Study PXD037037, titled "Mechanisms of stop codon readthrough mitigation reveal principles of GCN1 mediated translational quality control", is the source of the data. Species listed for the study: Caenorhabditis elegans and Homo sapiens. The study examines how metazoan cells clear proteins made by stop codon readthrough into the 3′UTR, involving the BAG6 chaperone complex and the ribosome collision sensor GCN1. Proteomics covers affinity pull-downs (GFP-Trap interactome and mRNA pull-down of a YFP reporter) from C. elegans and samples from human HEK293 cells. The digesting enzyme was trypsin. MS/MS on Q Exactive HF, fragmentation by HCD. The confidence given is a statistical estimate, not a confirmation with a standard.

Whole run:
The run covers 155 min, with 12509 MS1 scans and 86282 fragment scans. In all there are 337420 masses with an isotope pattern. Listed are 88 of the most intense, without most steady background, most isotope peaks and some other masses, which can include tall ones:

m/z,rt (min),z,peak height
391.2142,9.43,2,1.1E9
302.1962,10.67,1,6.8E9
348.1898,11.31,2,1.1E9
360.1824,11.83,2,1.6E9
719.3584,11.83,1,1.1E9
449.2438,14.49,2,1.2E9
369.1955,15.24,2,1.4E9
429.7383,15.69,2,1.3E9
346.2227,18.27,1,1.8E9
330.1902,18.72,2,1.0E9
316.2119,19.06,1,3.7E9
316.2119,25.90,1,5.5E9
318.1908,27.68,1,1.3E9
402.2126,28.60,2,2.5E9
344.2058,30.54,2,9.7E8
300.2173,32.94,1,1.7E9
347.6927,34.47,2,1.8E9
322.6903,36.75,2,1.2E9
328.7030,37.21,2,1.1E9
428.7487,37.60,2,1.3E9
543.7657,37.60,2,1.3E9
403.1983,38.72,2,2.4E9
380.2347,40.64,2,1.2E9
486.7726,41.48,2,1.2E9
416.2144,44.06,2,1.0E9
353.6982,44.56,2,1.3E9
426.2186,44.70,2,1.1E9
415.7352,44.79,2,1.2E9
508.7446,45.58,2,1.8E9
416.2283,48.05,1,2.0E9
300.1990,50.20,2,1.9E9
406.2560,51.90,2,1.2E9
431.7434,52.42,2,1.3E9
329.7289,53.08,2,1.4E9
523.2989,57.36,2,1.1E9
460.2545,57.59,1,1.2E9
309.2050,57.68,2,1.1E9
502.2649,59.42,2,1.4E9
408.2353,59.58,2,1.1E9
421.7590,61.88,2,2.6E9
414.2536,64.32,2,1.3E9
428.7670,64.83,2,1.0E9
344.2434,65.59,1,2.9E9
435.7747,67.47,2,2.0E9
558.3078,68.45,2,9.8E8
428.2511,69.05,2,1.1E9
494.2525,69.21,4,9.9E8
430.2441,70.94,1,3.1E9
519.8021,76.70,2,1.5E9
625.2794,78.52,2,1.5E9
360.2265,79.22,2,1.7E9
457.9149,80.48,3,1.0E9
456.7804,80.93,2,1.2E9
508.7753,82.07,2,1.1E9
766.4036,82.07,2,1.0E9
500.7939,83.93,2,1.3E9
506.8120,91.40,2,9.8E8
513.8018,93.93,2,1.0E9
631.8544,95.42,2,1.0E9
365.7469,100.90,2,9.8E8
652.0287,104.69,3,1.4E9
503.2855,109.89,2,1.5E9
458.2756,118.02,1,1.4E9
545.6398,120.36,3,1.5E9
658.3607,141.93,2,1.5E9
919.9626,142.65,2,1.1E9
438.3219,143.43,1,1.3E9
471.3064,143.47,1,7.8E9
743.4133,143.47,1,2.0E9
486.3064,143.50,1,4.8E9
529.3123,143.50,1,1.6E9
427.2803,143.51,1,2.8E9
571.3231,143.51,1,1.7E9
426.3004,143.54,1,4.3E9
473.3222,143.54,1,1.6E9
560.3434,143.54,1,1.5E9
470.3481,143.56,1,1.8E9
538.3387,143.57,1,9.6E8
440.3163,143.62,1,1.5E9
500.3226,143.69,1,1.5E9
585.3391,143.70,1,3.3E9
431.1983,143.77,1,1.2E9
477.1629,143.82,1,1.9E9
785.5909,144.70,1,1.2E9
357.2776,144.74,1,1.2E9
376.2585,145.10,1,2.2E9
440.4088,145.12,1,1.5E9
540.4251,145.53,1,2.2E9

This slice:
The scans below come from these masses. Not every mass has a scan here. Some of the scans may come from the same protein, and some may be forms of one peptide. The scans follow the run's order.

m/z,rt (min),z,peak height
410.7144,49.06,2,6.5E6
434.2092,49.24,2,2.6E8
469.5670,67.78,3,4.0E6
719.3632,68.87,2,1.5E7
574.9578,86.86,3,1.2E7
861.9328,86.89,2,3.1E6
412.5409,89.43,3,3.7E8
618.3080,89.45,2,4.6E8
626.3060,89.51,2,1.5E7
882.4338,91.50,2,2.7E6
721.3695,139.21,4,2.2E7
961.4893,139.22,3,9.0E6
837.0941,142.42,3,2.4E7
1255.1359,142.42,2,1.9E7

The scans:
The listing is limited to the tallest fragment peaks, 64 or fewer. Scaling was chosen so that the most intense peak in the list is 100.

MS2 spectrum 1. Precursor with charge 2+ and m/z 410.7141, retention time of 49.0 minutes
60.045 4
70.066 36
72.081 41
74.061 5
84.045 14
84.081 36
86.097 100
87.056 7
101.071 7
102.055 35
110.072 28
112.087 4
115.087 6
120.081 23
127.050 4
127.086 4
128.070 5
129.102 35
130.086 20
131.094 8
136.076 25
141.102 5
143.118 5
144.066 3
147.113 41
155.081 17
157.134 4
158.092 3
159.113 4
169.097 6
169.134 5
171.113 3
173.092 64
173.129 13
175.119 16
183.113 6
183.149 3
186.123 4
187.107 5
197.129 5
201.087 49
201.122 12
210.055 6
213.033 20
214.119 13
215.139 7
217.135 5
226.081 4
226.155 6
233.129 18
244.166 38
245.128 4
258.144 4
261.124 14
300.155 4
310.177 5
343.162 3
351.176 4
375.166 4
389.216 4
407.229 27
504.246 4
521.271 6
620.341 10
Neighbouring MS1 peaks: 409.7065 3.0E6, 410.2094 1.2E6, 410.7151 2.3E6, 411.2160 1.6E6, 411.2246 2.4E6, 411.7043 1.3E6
Peptide: AEVNP(ox)FK - very low
Protein: Vitellogenin-5 (vit-5, P06125) (or a close relative), if the peptide is right
Peak identities:
60.045 4 unassigned
70.066 36 imm(P)
72.081 41 imm(V)
74.061 5 unassigned
84.045 14 imm(E-H2O)
84.081 36 imm(K-NH3)
86.097 100 unassigned
87.056 7 imm(N)
101.071 7 unassigned
102.055 35 imm(E)
110.072 28 unassigned
112.087 4 unassigned
115.087 6 unassigned
120.081 23 imm(F)
127.050 4 unassigned
127.086 4 unassigned
128.070 5 unassigned
129.102 35 y(1)-H2O
130.086 20 y(1)-NH3
131.094 8 unassigned
136.076 25 unassigned
141.102 5 unassigned
143.118 5 unassigned
144.066 3 unassigned
147.113 41 y(1)
155.081 17 unassigned
157.134 4 unassigned
158.092 3 unassigned
159.113 4 unassigned
169.097 6 unassigned
169.134 5 unassigned
171.113 3 unassigned
173.092 64 a(2)
173.129 13 unassigned
175.119 16 unassigned
183.113 6 unassigned
183.149 3 unassigned
186.123 4 unassigned
187.107 5 unassigned
197.129 5 unassigned
201.087 49 b(2)
201.122 12 unassigned
210.055 6 unassigned
213.033 20 unassigned
214.119 13 unassigned
215.139 7 unassigned
217.135 5 unassigned
226.081 4 unassigned
226.155 6 unassigned
233.129 18 unassigned
244.166 38 unassigned
245.128 4 unassigned
258.144 4 unassigned
261.124 14 unassigned
300.155 4 b(3)
310.177 5 unassigned
343.162 3 int(EVN)
351.176 4 unassigned
375.166 4 int(NP(ox)F)
389.216 4 y(3)-H2O
407.229 27 y(3)
504.246 4 y(4)-NH3
521.271 6 y(4)
620.341 10 y(5)

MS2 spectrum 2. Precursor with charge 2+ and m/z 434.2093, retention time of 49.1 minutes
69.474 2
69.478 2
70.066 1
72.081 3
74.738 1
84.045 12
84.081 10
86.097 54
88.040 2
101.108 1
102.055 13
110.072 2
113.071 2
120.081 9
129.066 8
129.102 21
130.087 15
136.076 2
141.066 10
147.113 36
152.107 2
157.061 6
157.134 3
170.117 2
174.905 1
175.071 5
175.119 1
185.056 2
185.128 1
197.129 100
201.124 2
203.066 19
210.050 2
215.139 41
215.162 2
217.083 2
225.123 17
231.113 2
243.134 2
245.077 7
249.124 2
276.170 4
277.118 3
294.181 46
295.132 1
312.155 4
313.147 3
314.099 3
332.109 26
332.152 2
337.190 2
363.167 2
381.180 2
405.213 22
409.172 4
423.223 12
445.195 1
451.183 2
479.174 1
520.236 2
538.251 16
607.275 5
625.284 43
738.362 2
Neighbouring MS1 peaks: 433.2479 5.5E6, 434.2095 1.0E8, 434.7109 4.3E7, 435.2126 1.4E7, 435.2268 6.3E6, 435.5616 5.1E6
Peptide: ELSDEFK - low / EISDEFK - low
Protein: Vitellogenin-5 (vit-5, P06125) (or a close relative)
Peak identities (top candidate):
69.474 2 unassigned
69.478 2 unassigned
70.066 1 unassigned
72.081 3 unassigned
74.738 1 unassigned
84.045 12 imm(E-H2O)
84.081 10 imm(K-NH3)
86.097 54 imm(L/I)
88.040 2 imm(D)
101.108 1 imm(K)
102.055 13 a(1)
110.072 2 unassigned
113.071 2 unassigned
120.081 9 imm(F)
129.066 8 unassigned
129.102 21 y(1)-H2O
130.087 15 y(1)-NH3
136.076 2 unassigned
141.066 10 unassigned
147.113 36 y(1)
152.107 2 unassigned
157.061 6 unassigned
157.134 3 unassigned
170.117 2 unassigned
174.905 1 unassigned
175.071 5 int(SD-CO)
175.119 1 unassigned
185.056 2 int(SD-H2O)
185.128 1 unassigned
197.129 100 unassigned
201.124 2 int(LS)
203.066 19 int(SD)
210.050 2 unassigned
215.139 41 a(2)
215.162 2 unassigned
217.083 2 int(DE-CO)
225.123 17 b(2)-H2O
231.113 2 unassigned
243.134 2 b(2)
245.077 7 int(DE)
249.124 2 int(EF-CO)
276.170 4 y(2)-H2O
277.118 3 int(EF)
294.181 46 y(2)
295.132 1 unassigned
312.155 4 b(3)-H2O
313.147 3 y(5) 2+
314.099 3 int(SDE-H2O)
332.109 26 int(SDE)
332.152 2 unassigned
337.190 2 unassigned
363.167 2 unassigned
381.180 2 unassigned
405.213 22 y(3)-H2O
409.172 4 unassigned
423.223 12 y(3)
445.195 1 b(4)
451.183 2 unassigned
479.174 1 int(SDEF)
520.236 2 y(4)-H2O
538.251 16 y(4)
607.275 5 y(5)-H2O
625.284 43 y(5)
738.362 2 y(6)

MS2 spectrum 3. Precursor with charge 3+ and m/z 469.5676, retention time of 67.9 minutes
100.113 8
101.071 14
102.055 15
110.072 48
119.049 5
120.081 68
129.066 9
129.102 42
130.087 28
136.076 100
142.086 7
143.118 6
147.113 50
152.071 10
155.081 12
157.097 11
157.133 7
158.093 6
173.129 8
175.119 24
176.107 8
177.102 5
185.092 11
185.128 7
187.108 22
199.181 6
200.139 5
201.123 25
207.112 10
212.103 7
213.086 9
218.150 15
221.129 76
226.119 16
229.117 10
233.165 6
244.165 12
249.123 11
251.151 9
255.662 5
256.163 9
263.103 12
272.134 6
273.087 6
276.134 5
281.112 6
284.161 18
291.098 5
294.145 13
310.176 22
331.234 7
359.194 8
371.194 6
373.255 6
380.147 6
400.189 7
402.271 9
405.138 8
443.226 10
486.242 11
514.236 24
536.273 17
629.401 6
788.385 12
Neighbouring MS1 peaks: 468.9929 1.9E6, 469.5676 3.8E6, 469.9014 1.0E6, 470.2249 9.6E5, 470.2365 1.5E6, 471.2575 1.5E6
Peptide: TFSPK(cm)SEYVYK - moderate
Protein: Vitellogenin-5 (vit-5, P06125) (or a close relative), if the peptide is right
Peak identities:
100.113 8 unassigned
101.071 14 unassigned
102.055 15 imm(E)
110.072 48 unassigned
119.049 5 unassigned
120.081 68 imm(F)
129.066 9 unassigned
129.102 42 y(1)-H2O
130.087 28 y(1)-NH3
136.076 100 imm(Y)
142.086 7 unassigned
143.118 6 unassigned
147.113 50 y(1)
152.071 10 unassigned
155.081 12 unassigned
157.097 11 unassigned
157.133 7 unassigned
158.093 6 unassigned
173.129 8 unassigned
175.119 24 unassigned
176.107 8 unassigned
177.102 5 unassigned
185.092 11 unassigned
185.128 7 unassigned
187.108 22 unassigned
199.181 6 unassigned
200.139 5 unassigned
201.123 25 unassigned
207.112 10 unassigned
212.103 7 unassigned
213.086 9 unassigned
218.150 15 unassigned
221.129 76 a(2)
226.119 16 unassigned
229.117 10 unassigned
233.165 6 unassigned
244.165 12 unassigned
249.123 11 b(2)
251.151 9 unassigned
255.662 5 unassigned
256.163 9 unassigned
263.103 12 unassigned
272.134 6 unassigned
273.087 6 unassigned
276.134 5 unassigned
281.112 6 unassigned
284.161 18 unassigned
291.098 5 unassigned
294.145 13 unassigned
310.176 22 y(2)
331.234 7 unassigned
359.194 8 unassigned
371.194 6 int(SPK(cm))
373.255 6 unassigned
380.147 6 int(SEY)
400.189 7 unassigned
402.271 9 unassigned
405.138 8 unassigned
443.226 10 unassigned
486.242 11 unassigned
514.236 24 unassigned
536.273 17 y(8) 2+
629.401 6 unassigned
788.385 12 y(6)

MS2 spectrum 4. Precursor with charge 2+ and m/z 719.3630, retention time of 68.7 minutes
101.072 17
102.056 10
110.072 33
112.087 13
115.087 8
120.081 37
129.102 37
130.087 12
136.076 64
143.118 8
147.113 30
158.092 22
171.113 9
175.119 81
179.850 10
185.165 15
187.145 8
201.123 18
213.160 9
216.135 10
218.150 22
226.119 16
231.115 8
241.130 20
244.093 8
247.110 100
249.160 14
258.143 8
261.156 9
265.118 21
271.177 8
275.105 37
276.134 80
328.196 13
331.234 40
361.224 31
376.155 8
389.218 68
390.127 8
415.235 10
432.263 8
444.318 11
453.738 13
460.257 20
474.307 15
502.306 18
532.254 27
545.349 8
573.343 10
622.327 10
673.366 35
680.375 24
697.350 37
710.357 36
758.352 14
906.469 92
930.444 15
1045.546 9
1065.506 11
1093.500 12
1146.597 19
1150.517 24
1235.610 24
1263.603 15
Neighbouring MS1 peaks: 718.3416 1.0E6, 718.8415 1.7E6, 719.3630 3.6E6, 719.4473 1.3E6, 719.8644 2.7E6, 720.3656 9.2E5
Peptide: unidentified

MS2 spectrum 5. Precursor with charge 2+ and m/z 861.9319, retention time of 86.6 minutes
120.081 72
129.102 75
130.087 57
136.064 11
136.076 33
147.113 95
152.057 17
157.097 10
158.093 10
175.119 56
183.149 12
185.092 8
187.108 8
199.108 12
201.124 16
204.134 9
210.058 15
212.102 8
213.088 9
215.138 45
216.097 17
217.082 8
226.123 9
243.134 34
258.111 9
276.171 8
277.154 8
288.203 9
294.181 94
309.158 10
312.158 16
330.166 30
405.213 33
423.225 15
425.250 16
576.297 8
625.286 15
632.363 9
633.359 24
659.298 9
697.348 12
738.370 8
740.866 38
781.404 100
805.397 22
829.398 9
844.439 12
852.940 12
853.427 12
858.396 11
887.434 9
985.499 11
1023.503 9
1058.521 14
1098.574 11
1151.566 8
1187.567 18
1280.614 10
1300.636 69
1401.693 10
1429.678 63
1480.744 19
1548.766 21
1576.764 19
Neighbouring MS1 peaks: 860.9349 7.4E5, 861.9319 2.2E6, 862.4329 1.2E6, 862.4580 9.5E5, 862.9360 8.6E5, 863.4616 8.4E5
Peptide: IESLEQRELSDEFK - very high
Protein: Vitellogenin-5 (vit-5, P06125)
Peak identities:
120.081 72 imm(F)
129.102 75 y(1)-H2O
130.087 57 y(1)-NH3
136.064 11 unassigned
136.076 33 unassigned
147.113 95 y(1)
152.057 17 unassigned
157.097 10 unassigned
158.093 10 unassigned
175.119 56 unassigned
183.149 12 unassigned
185.092 8 unassigned
187.108 8 unassigned
199.108 12 unassigned
201.124 16 int(SL)
204.134 9 unassigned
210.058 15 unassigned
212.102 8 unassigned
213.088 9 unassigned
215.138 45 a(2)
216.097 17 unassigned
217.082 8 int(ES)
226.123 9 unassigned
243.134 34 b(2)
258.111 9 int(EQ)
276.171 8 y(2)-H2O
277.154 8 y(2)-NH3
288.203 9 unassigned
294.181 94 y(2)
309.158 10 unassigned
312.158 16 b(3)-H2O
330.166 30 b(3)
405.213 33 y(3)-H2O
423.225 15 y(3)
425.250 16 unassigned
576.297 8 y(9) 2+
625.286 15 y(5)
632.363 9 unassigned
633.359 24 unassigned
659.298 9 unassigned
697.348 12 y(11) 2+
738.370 8 y(6)
740.866 38 y(12) 2+
781.404 100 unassigned
805.397 22 y(13) 2+
829.398 9 unassigned
844.439 12 unassigned
852.940 12 p-H2O 2+
853.427 12 p-NH3 2+
858.396 11 unassigned
887.434 9 unassigned
985.499 11 b(8)
1023.503 9 y(8)
1058.521 14 unassigned
1098.574 11 b(9)
1151.566 8 y(9)
1187.567 18 unassigned
1280.614 10 y(10)
1300.636 69 b(11)
1401.693 10 a(12)
1429.678 63 b(12)
1480.744 19 y(12)
1548.766 21 unassigned
1576.764 19 b(13)

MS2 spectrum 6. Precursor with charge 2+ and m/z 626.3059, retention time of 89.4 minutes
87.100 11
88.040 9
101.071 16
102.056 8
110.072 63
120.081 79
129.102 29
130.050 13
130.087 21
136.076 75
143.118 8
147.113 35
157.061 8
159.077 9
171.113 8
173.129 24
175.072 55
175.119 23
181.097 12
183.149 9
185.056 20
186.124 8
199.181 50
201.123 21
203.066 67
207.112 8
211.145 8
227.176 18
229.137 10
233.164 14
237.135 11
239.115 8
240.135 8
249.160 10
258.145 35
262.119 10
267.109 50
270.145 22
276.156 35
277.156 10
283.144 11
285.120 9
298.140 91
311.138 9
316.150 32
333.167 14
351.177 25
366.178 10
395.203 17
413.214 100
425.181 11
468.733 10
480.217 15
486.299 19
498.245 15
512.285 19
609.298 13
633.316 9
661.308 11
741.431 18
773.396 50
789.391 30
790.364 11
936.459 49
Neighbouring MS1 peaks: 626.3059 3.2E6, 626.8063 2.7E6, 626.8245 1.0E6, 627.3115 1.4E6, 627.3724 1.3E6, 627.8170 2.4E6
Peptide: not identified

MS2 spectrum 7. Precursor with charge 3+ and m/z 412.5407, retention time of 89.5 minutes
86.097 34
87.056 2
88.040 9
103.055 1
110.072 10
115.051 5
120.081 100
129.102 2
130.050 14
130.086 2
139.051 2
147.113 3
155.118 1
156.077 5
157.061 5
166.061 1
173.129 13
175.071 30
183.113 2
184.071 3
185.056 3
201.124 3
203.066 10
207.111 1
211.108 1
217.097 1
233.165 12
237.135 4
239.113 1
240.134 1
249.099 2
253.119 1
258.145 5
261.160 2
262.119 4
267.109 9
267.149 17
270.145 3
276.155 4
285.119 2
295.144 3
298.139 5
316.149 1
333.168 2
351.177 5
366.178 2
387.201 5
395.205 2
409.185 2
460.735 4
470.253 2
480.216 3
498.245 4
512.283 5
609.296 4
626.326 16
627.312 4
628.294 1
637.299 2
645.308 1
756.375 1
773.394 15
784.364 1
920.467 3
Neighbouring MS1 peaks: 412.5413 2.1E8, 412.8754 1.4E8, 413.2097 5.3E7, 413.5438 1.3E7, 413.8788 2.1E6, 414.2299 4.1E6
Peptide: DSLFFNVHEK - very high
Protein: Vitellogenin-5 (vit-5, P06125) (or a close relative)
Peak identities:
86.097 34 imm(L/I)
87.056 2 imm(N)
88.040 9 a(1)
103.055 1 unassigned
110.072 10 imm(H)
115.051 5 unassigned
120.081 100 imm(F)
129.102 2 y(1)-H2O
130.050 14 unassigned
130.086 2 y(1)-NH3
139.051 2 unassigned
147.113 3 y(1)
155.118 1 unassigned
156.077 5 unassigned
157.061 5 unassigned
166.061 1 unassigned
173.129 13 int(SL-CO)
175.071 30 a(2)
183.113 2 int(SL-H2O)
184.071 3 unassigned
185.056 3 b(2)-H2O
201.124 3 int(SL)
203.066 10 b(2)
207.111 1 y(3) 2+
211.108 1 unassigned
217.097 1 unassigned
233.165 12 int(LF-CO)
237.135 4 int(VH)
239.113 1 int(HE-CO)
240.134 1 unassigned
249.099 2 int(HE-H2O)
253.119 1 unassigned
258.145 5 y(2)-H2O
261.160 2 int(LF)
262.119 4 int(FN)
267.109 9 int(HE)
267.149 17 int(FF-CO)
270.145 3 unassigned
276.155 4 y(2)
285.119 2 unassigned
295.144 3 int(FF)
298.139 5 b(3)-H2O
316.149 1 b(3)
333.168 2 unassigned
351.177 5 int(NVH)
366.178 2 int(VHE)
387.201 5 y(6) 2+
395.205 2 y(3)-H2O
409.185 2 int(FFN)
460.735 4 y(7) 2+
470.253 2 unassigned
480.216 3 unassigned
498.245 4 int(FNVH)
512.283 5 y(4)
609.296 4 y(5)-NH3
626.326 16 y(5)
627.312 4 unassigned
628.294 1 unassigned
637.299 2 unassigned
645.308 1 unassigned
756.375 1 y(6)-NH3
773.394 15 y(6)
784.364 1 unassigned
920.467 3 y(7)

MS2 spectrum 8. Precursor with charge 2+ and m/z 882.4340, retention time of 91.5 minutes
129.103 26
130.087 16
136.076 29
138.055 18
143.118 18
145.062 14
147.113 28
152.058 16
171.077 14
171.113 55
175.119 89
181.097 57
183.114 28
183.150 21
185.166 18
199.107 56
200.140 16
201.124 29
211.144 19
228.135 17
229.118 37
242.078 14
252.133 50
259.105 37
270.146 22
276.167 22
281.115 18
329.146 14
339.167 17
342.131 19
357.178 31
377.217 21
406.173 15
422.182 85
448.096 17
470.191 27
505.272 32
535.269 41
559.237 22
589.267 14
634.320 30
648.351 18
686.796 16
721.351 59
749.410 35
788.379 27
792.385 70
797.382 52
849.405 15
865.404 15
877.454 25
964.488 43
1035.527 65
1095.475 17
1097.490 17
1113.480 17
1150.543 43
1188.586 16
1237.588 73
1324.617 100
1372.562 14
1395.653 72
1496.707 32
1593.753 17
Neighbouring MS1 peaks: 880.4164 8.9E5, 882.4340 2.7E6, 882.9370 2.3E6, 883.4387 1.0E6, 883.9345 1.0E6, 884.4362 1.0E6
Peptide: GLPTASSDASQTLISC(cam)R - very high
Protein: Vitellogenin-5 (vit-5, P06125)
Peak identities:
129.103 26 unassigned
130.087 16 unassigned
136.076 29 unassigned
138.055 18 unassigned
143.118 18 a(2)
145.062 14 unassigned
147.113 28 unassigned
152.058 16 unassigned
171.077 14 unassigned
171.113 55 b(2)
175.119 89 y(1)
181.097 57 int(PT-H2O)
183.114 28 int(IS-H2O)
183.150 21 int(LP-CO)
185.166 18 unassigned
199.107 56 int(PT)
200.140 16 unassigned
201.124 29 int(IS)
211.144 19 int(LP)
228.135 17 unassigned
229.118 37 unassigned
242.078 14 unassigned
252.133 50 int(PTA-H2O)
259.105 37 unassigned
270.146 22 int(PTA)
276.167 22 unassigned
281.115 18 unassigned
329.146 14 unassigned
339.167 17 unassigned
342.131 19 unassigned
357.178 31 int(PTAS)
377.217 21 unassigned
406.173 15 unassigned
422.182 85 y(3)
448.096 17 unassigned
470.191 27 unassigned
505.272 32 unassigned
535.269 41 y(4)
559.237 22 int(PTASSD)
589.267 14 unassigned
634.320 30 unassigned
648.351 18 y(5)
686.796 16 unassigned
721.351 59 unassigned
749.410 35 unassigned
788.379 27 y(15)-H2O 2+
792.385 70 unassigned
797.382 52 y(15) 2+
849.405 15 unassigned
865.404 15 unassigned
877.454 25 y(7)
964.488 43 y(8)
1035.527 65 y(9)
1095.475 17 unassigned
1097.490 17 unassigned
1113.480 17 unassigned
1150.543 43 y(10)
1188.586 16 unassigned
1237.588 73 y(11)
1324.617 100 y(12)
1372.562 14 unassigned
1395.653 72 y(13)
1496.707 32 y(14)
1593.753 17 y(15)

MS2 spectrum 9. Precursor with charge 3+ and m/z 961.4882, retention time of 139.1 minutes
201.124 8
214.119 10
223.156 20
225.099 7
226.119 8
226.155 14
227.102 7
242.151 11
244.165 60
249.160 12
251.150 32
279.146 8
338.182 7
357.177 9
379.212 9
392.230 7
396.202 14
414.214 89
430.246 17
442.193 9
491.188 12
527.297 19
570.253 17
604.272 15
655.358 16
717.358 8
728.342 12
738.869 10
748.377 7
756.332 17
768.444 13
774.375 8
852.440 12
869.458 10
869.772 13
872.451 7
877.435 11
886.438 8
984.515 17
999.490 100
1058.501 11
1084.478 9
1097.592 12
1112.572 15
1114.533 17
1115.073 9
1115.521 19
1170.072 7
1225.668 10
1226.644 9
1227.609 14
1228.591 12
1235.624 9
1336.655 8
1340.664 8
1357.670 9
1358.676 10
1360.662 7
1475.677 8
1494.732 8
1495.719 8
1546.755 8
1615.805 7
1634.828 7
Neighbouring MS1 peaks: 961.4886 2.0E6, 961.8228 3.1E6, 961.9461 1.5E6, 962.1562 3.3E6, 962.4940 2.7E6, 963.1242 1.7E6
Peptide: YIHLQLTDIQYSASHIPQSEQWPK - very high
Protein: Vitellogenin-5 (vit-5, P06125)
Peak identities:
201.124 8 unassigned
214.119 10 unassigned
223.156 20 int(IH-CO)
225.099 7 int(SH)
226.119 8 int(PQ)
226.155 14 y(2)-H2O
227.102 7 unassigned
242.151 11 int(LQ)
244.165 60 y(2)
249.160 12 a(2)
251.150 32 int(IH)
279.146 8 unassigned
338.182 7 int(SHI)
357.177 9 int(DIQ)
379.212 9 unassigned
392.230 7 unassigned
396.202 14 b(3)-H2O
414.214 89 b(3)
430.246 17 y(3)
442.193 9 int(PQSE)
491.188 12 unassigned
527.297 19 b(4)
570.253 17 int(PQSEQ)
604.272 15 unassigned
655.358 16 b(5)
717.358 8 unassigned
728.342 12 unassigned
738.869 10 y(13)-H2O 2+
748.377 7 unassigned
756.332 17 int(PQSEQW)
768.444 13 b(6)
774.375 8 y(6)
852.440 12 unassigned
869.458 10 unassigned
869.772 13 unassigned
872.451 7 unassigned
877.435 11 b(15)-NH3 2+
886.438 8 unassigned
984.515 17 b(8)
999.490 100 y(8)
1058.501 11 unassigned
1084.478 9 unassigned
1097.592 12 b(9)
1112.572 15 y(9)
1114.533 17 y(19) 2+
1115.073 9 unassigned
1115.521 19 unassigned
1170.072 7 y(20)-NH3 2+
1225.668 10 b(10)
1226.644 9 unassigned
1227.609 14 unassigned
1228.591 12 unassigned
1235.624 9 unassigned
1336.655 8 y(11)
1340.664 8 unassigned
1357.670 9 unassigned
1358.676 10 unassigned
1360.662 7 unassigned
1475.677 8 unassigned
1494.732 8 y(13)
1495.719 8 unassigned
1546.755 8 unassigned
1615.805 7 b(14)-H2O
1634.828 7 unassigned

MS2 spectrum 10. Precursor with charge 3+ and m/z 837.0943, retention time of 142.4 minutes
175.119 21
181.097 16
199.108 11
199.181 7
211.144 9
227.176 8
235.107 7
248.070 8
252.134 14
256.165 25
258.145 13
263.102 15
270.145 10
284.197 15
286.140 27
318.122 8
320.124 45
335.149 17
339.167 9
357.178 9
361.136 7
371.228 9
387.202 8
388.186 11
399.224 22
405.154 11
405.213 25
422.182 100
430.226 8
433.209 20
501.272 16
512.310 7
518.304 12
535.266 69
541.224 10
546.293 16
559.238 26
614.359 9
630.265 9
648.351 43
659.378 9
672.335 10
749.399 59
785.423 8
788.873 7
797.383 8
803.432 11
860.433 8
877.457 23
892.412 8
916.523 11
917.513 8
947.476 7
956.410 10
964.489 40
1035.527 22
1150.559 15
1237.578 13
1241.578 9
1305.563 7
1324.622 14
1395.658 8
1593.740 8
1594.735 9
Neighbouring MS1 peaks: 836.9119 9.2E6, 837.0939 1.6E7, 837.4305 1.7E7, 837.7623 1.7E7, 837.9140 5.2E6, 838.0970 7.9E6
Relative to scan 8, this peptide measures about 745.41 Da heavier. The peaks in common include scan 8's y(8), y(9), y(10), y(11), y(12), y(13), y(15) and y(15) 2+. Shifted by that mass: that scan's b(2) to 916.52 (b(9) here).
Peptide: FDGLLLSGLPTASSDASQTLISC(cam)R - very high
Protein: Vitellogenin-5 (vit-5, P06125)
Peak identities:
175.119 21 y(1)
181.097 16 int(PT-H2O)
199.108 11 int(PT)
199.181 7 int(LL-CO)
211.144 9 int(LP)
227.176 8 int(LL)
235.107 7 a(2)
248.070 8 int(SC(cam))
252.134 14 int(PTA-H2O)
256.165 25 unassigned
258.145 13 int(LSG)
263.102 15 b(2)
270.145 10 int(PTA)
284.197 15 int(GLL)
286.140 27 int(DGL)
318.122 8 y(2)-NH3
320.124 45 b(3)
335.149 17 y(2)
339.167 9 unassigned
357.178 9 int(PTAS)
361.136 7 int(ASSD)
371.228 9 int(LLSG)
387.202 8 unassigned
388.186 11 int(ASQT)
399.224 22 int(DGLL)
405.154 11 y(3)-NH3
405.213 25 a(4)
422.182 100 y(3)
430.226 8 y(7)-H2O 2+
433.209 20 b(4)
501.272 16 unassigned
512.310 7 unassigned
518.304 12 unassigned
535.266 69 y(4)
541.224 10 unassigned
546.293 16 b(5)
559.238 26 int(PTASSD)
614.359 9 unassigned
630.265 9 unassigned
648.351 43 y(5)
659.378 9 b(6)
672.335 10 unassigned
749.399 59 y(6)
785.423 8 b(8)-H2O
788.873 7 y(15)-NH3 2+
797.383 8 y(15) 2+
803.432 11 b(8)
860.433 8 y(7)-NH3
877.457 23 y(7)
892.412 8 unassigned
916.523 11 b(9)
917.513 8 unassigned
947.476 7 unassigned
956.410 10 unassigned
964.489 40 y(8)
1035.527 22 y(9)
1150.559 15 y(10)
1237.578 13 y(11)
1241.578 9 unassigned
1305.563 7 unassigned
1324.622 14 y(12)
1395.658 8 y(13)
1593.740 8 y(15)
1594.735 9 y(15) isotope

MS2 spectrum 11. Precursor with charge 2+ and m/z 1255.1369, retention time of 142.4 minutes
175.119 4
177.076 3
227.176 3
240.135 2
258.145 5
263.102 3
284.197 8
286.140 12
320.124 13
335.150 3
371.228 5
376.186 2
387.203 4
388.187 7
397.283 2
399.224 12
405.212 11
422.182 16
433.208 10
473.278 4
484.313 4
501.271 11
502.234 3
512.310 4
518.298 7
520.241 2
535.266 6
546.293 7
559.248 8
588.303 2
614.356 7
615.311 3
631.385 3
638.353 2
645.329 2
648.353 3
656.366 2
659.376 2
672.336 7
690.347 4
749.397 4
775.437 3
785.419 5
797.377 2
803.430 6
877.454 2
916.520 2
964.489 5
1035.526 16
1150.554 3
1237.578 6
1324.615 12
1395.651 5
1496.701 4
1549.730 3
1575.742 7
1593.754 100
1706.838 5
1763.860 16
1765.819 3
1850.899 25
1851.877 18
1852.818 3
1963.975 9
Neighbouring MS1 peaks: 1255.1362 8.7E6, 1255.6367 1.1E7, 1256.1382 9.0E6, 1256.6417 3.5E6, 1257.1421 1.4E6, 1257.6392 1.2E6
The same neutral mass as scan 10, at another charge and at about the same time. Recurring here: scan 10's y(8), y(9), y(10), y(11), y(12), y(13), y(15) and y(15) 2+.
Peptide: FDGLLLSGLPTASSDASQTLISC(cam)R - very high
Protein: Vitellogenin-5 (vit-5, P06125)
Peak identities:
175.119 4 y(1)
177.076 3 unassigned
227.176 3 int(LL)
240.135 2 int(LSG-H2O)
258.145 5 int(LSG)
263.102 3 b(2)
284.197 8 int(GLL)
286.140 12 int(DGL)
320.124 13 b(3)
335.150 3 y(2)
371.228 5 int(LLSG)
376.186 2 unassigned
387.203 4 unassigned
388.187 7 unassigned
397.283 2 int(GLLL)
399.224 12 int(DGLL)
405.212 11 a(4)
422.182 16 y(3)
433.208 10 b(4)
473.278 4 unassigned
484.313 4 unassigned
501.271 11 unassigned
502.234 3 unassigned
512.310 4 unassigned
518.298 7 a(5)
520.241 2 unassigned
535.266 6 y(4)
546.293 7 b(5)
559.248 8 unassigned
588.303 2 unassigned
614.356 7 unassigned
615.311 3 unassigned
631.385 3 a(6)
638.353 2 unassigned
645.329 2 unassigned
648.353 3 y(5)
656.366 2 unassigned
659.376 2 b(6)
672.336 7 unassigned
690.347 4 unassigned
749.397 4 y(6)
775.437 3 a(8)
785.419 5 b(8)-H2O
797.377 2 y(15) 2+
803.430 6 b(8)
877.454 2 y(7)
916.520 2 b(9)
964.489 5 y(8)
1035.526 16 y(9)
1150.554 3 y(10)
1237.578 6 y(11)
1324.615 12 y(12)
1395.651 5 y(13)
1496.701 4 y(14)
1549.730 3 unassigned
1575.742 7 y(15)-H2O
1593.754 100 y(15)
1706.838 5 y(16)
1763.860 16 y(17)
1765.819 3 unassigned
1850.899 25 y(18)
1851.877 18 unassigned
1852.818 3 unassigned
1963.975 9 y(19)

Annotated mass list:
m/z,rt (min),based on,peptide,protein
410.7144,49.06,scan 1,AEVNP(ox)FK (only a guess),"vit-5 (or a close relative), if the peptide is right"
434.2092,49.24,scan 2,ELSDEFK (I or L uncertain),vit-5 (or a close relative)
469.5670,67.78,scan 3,TFSPK(cm)SEYVYK (uncertain),"vit-5 (or a close relative), if the peptide is right"
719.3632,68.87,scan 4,unknown,-
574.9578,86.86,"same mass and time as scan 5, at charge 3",IESLEQRELSDEFK,vit-5
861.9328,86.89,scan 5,IESLEQRELSDEFK,vit-5
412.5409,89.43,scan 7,DSLFFNVHEK,vit-5 (or a close relative)
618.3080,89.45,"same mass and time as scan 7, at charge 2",DSLFFNVHEK,vit-5 (or a close relative)
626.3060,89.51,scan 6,unknown,-
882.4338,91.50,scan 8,GLPTASSDASQTLISC(cam)R,vit-5
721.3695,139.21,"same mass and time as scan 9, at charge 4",YIHLQLTDIQYSASHIPQSEQWPK,vit-5
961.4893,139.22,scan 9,YIHLQLTDIQYSASHIPQSEQWPK,vit-5
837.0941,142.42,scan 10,FDGLLLSGLPTASSDASQTLISC(cam)R,vit-5
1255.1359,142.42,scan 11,FDGLLLSGLPTASSDASQTLISC(cam)R,vit-5

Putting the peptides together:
- Scans 2, 5, 7, 8, 9, 10 and 11: 6 peptides of Vitellogenin-5 (vit-5, P06125). These scans cover residues 34-57, 67-104 and 167-176 of its 1603 residues. 2 of the peptides could also come from a close relative. Scans 1 and 3 may belong here too.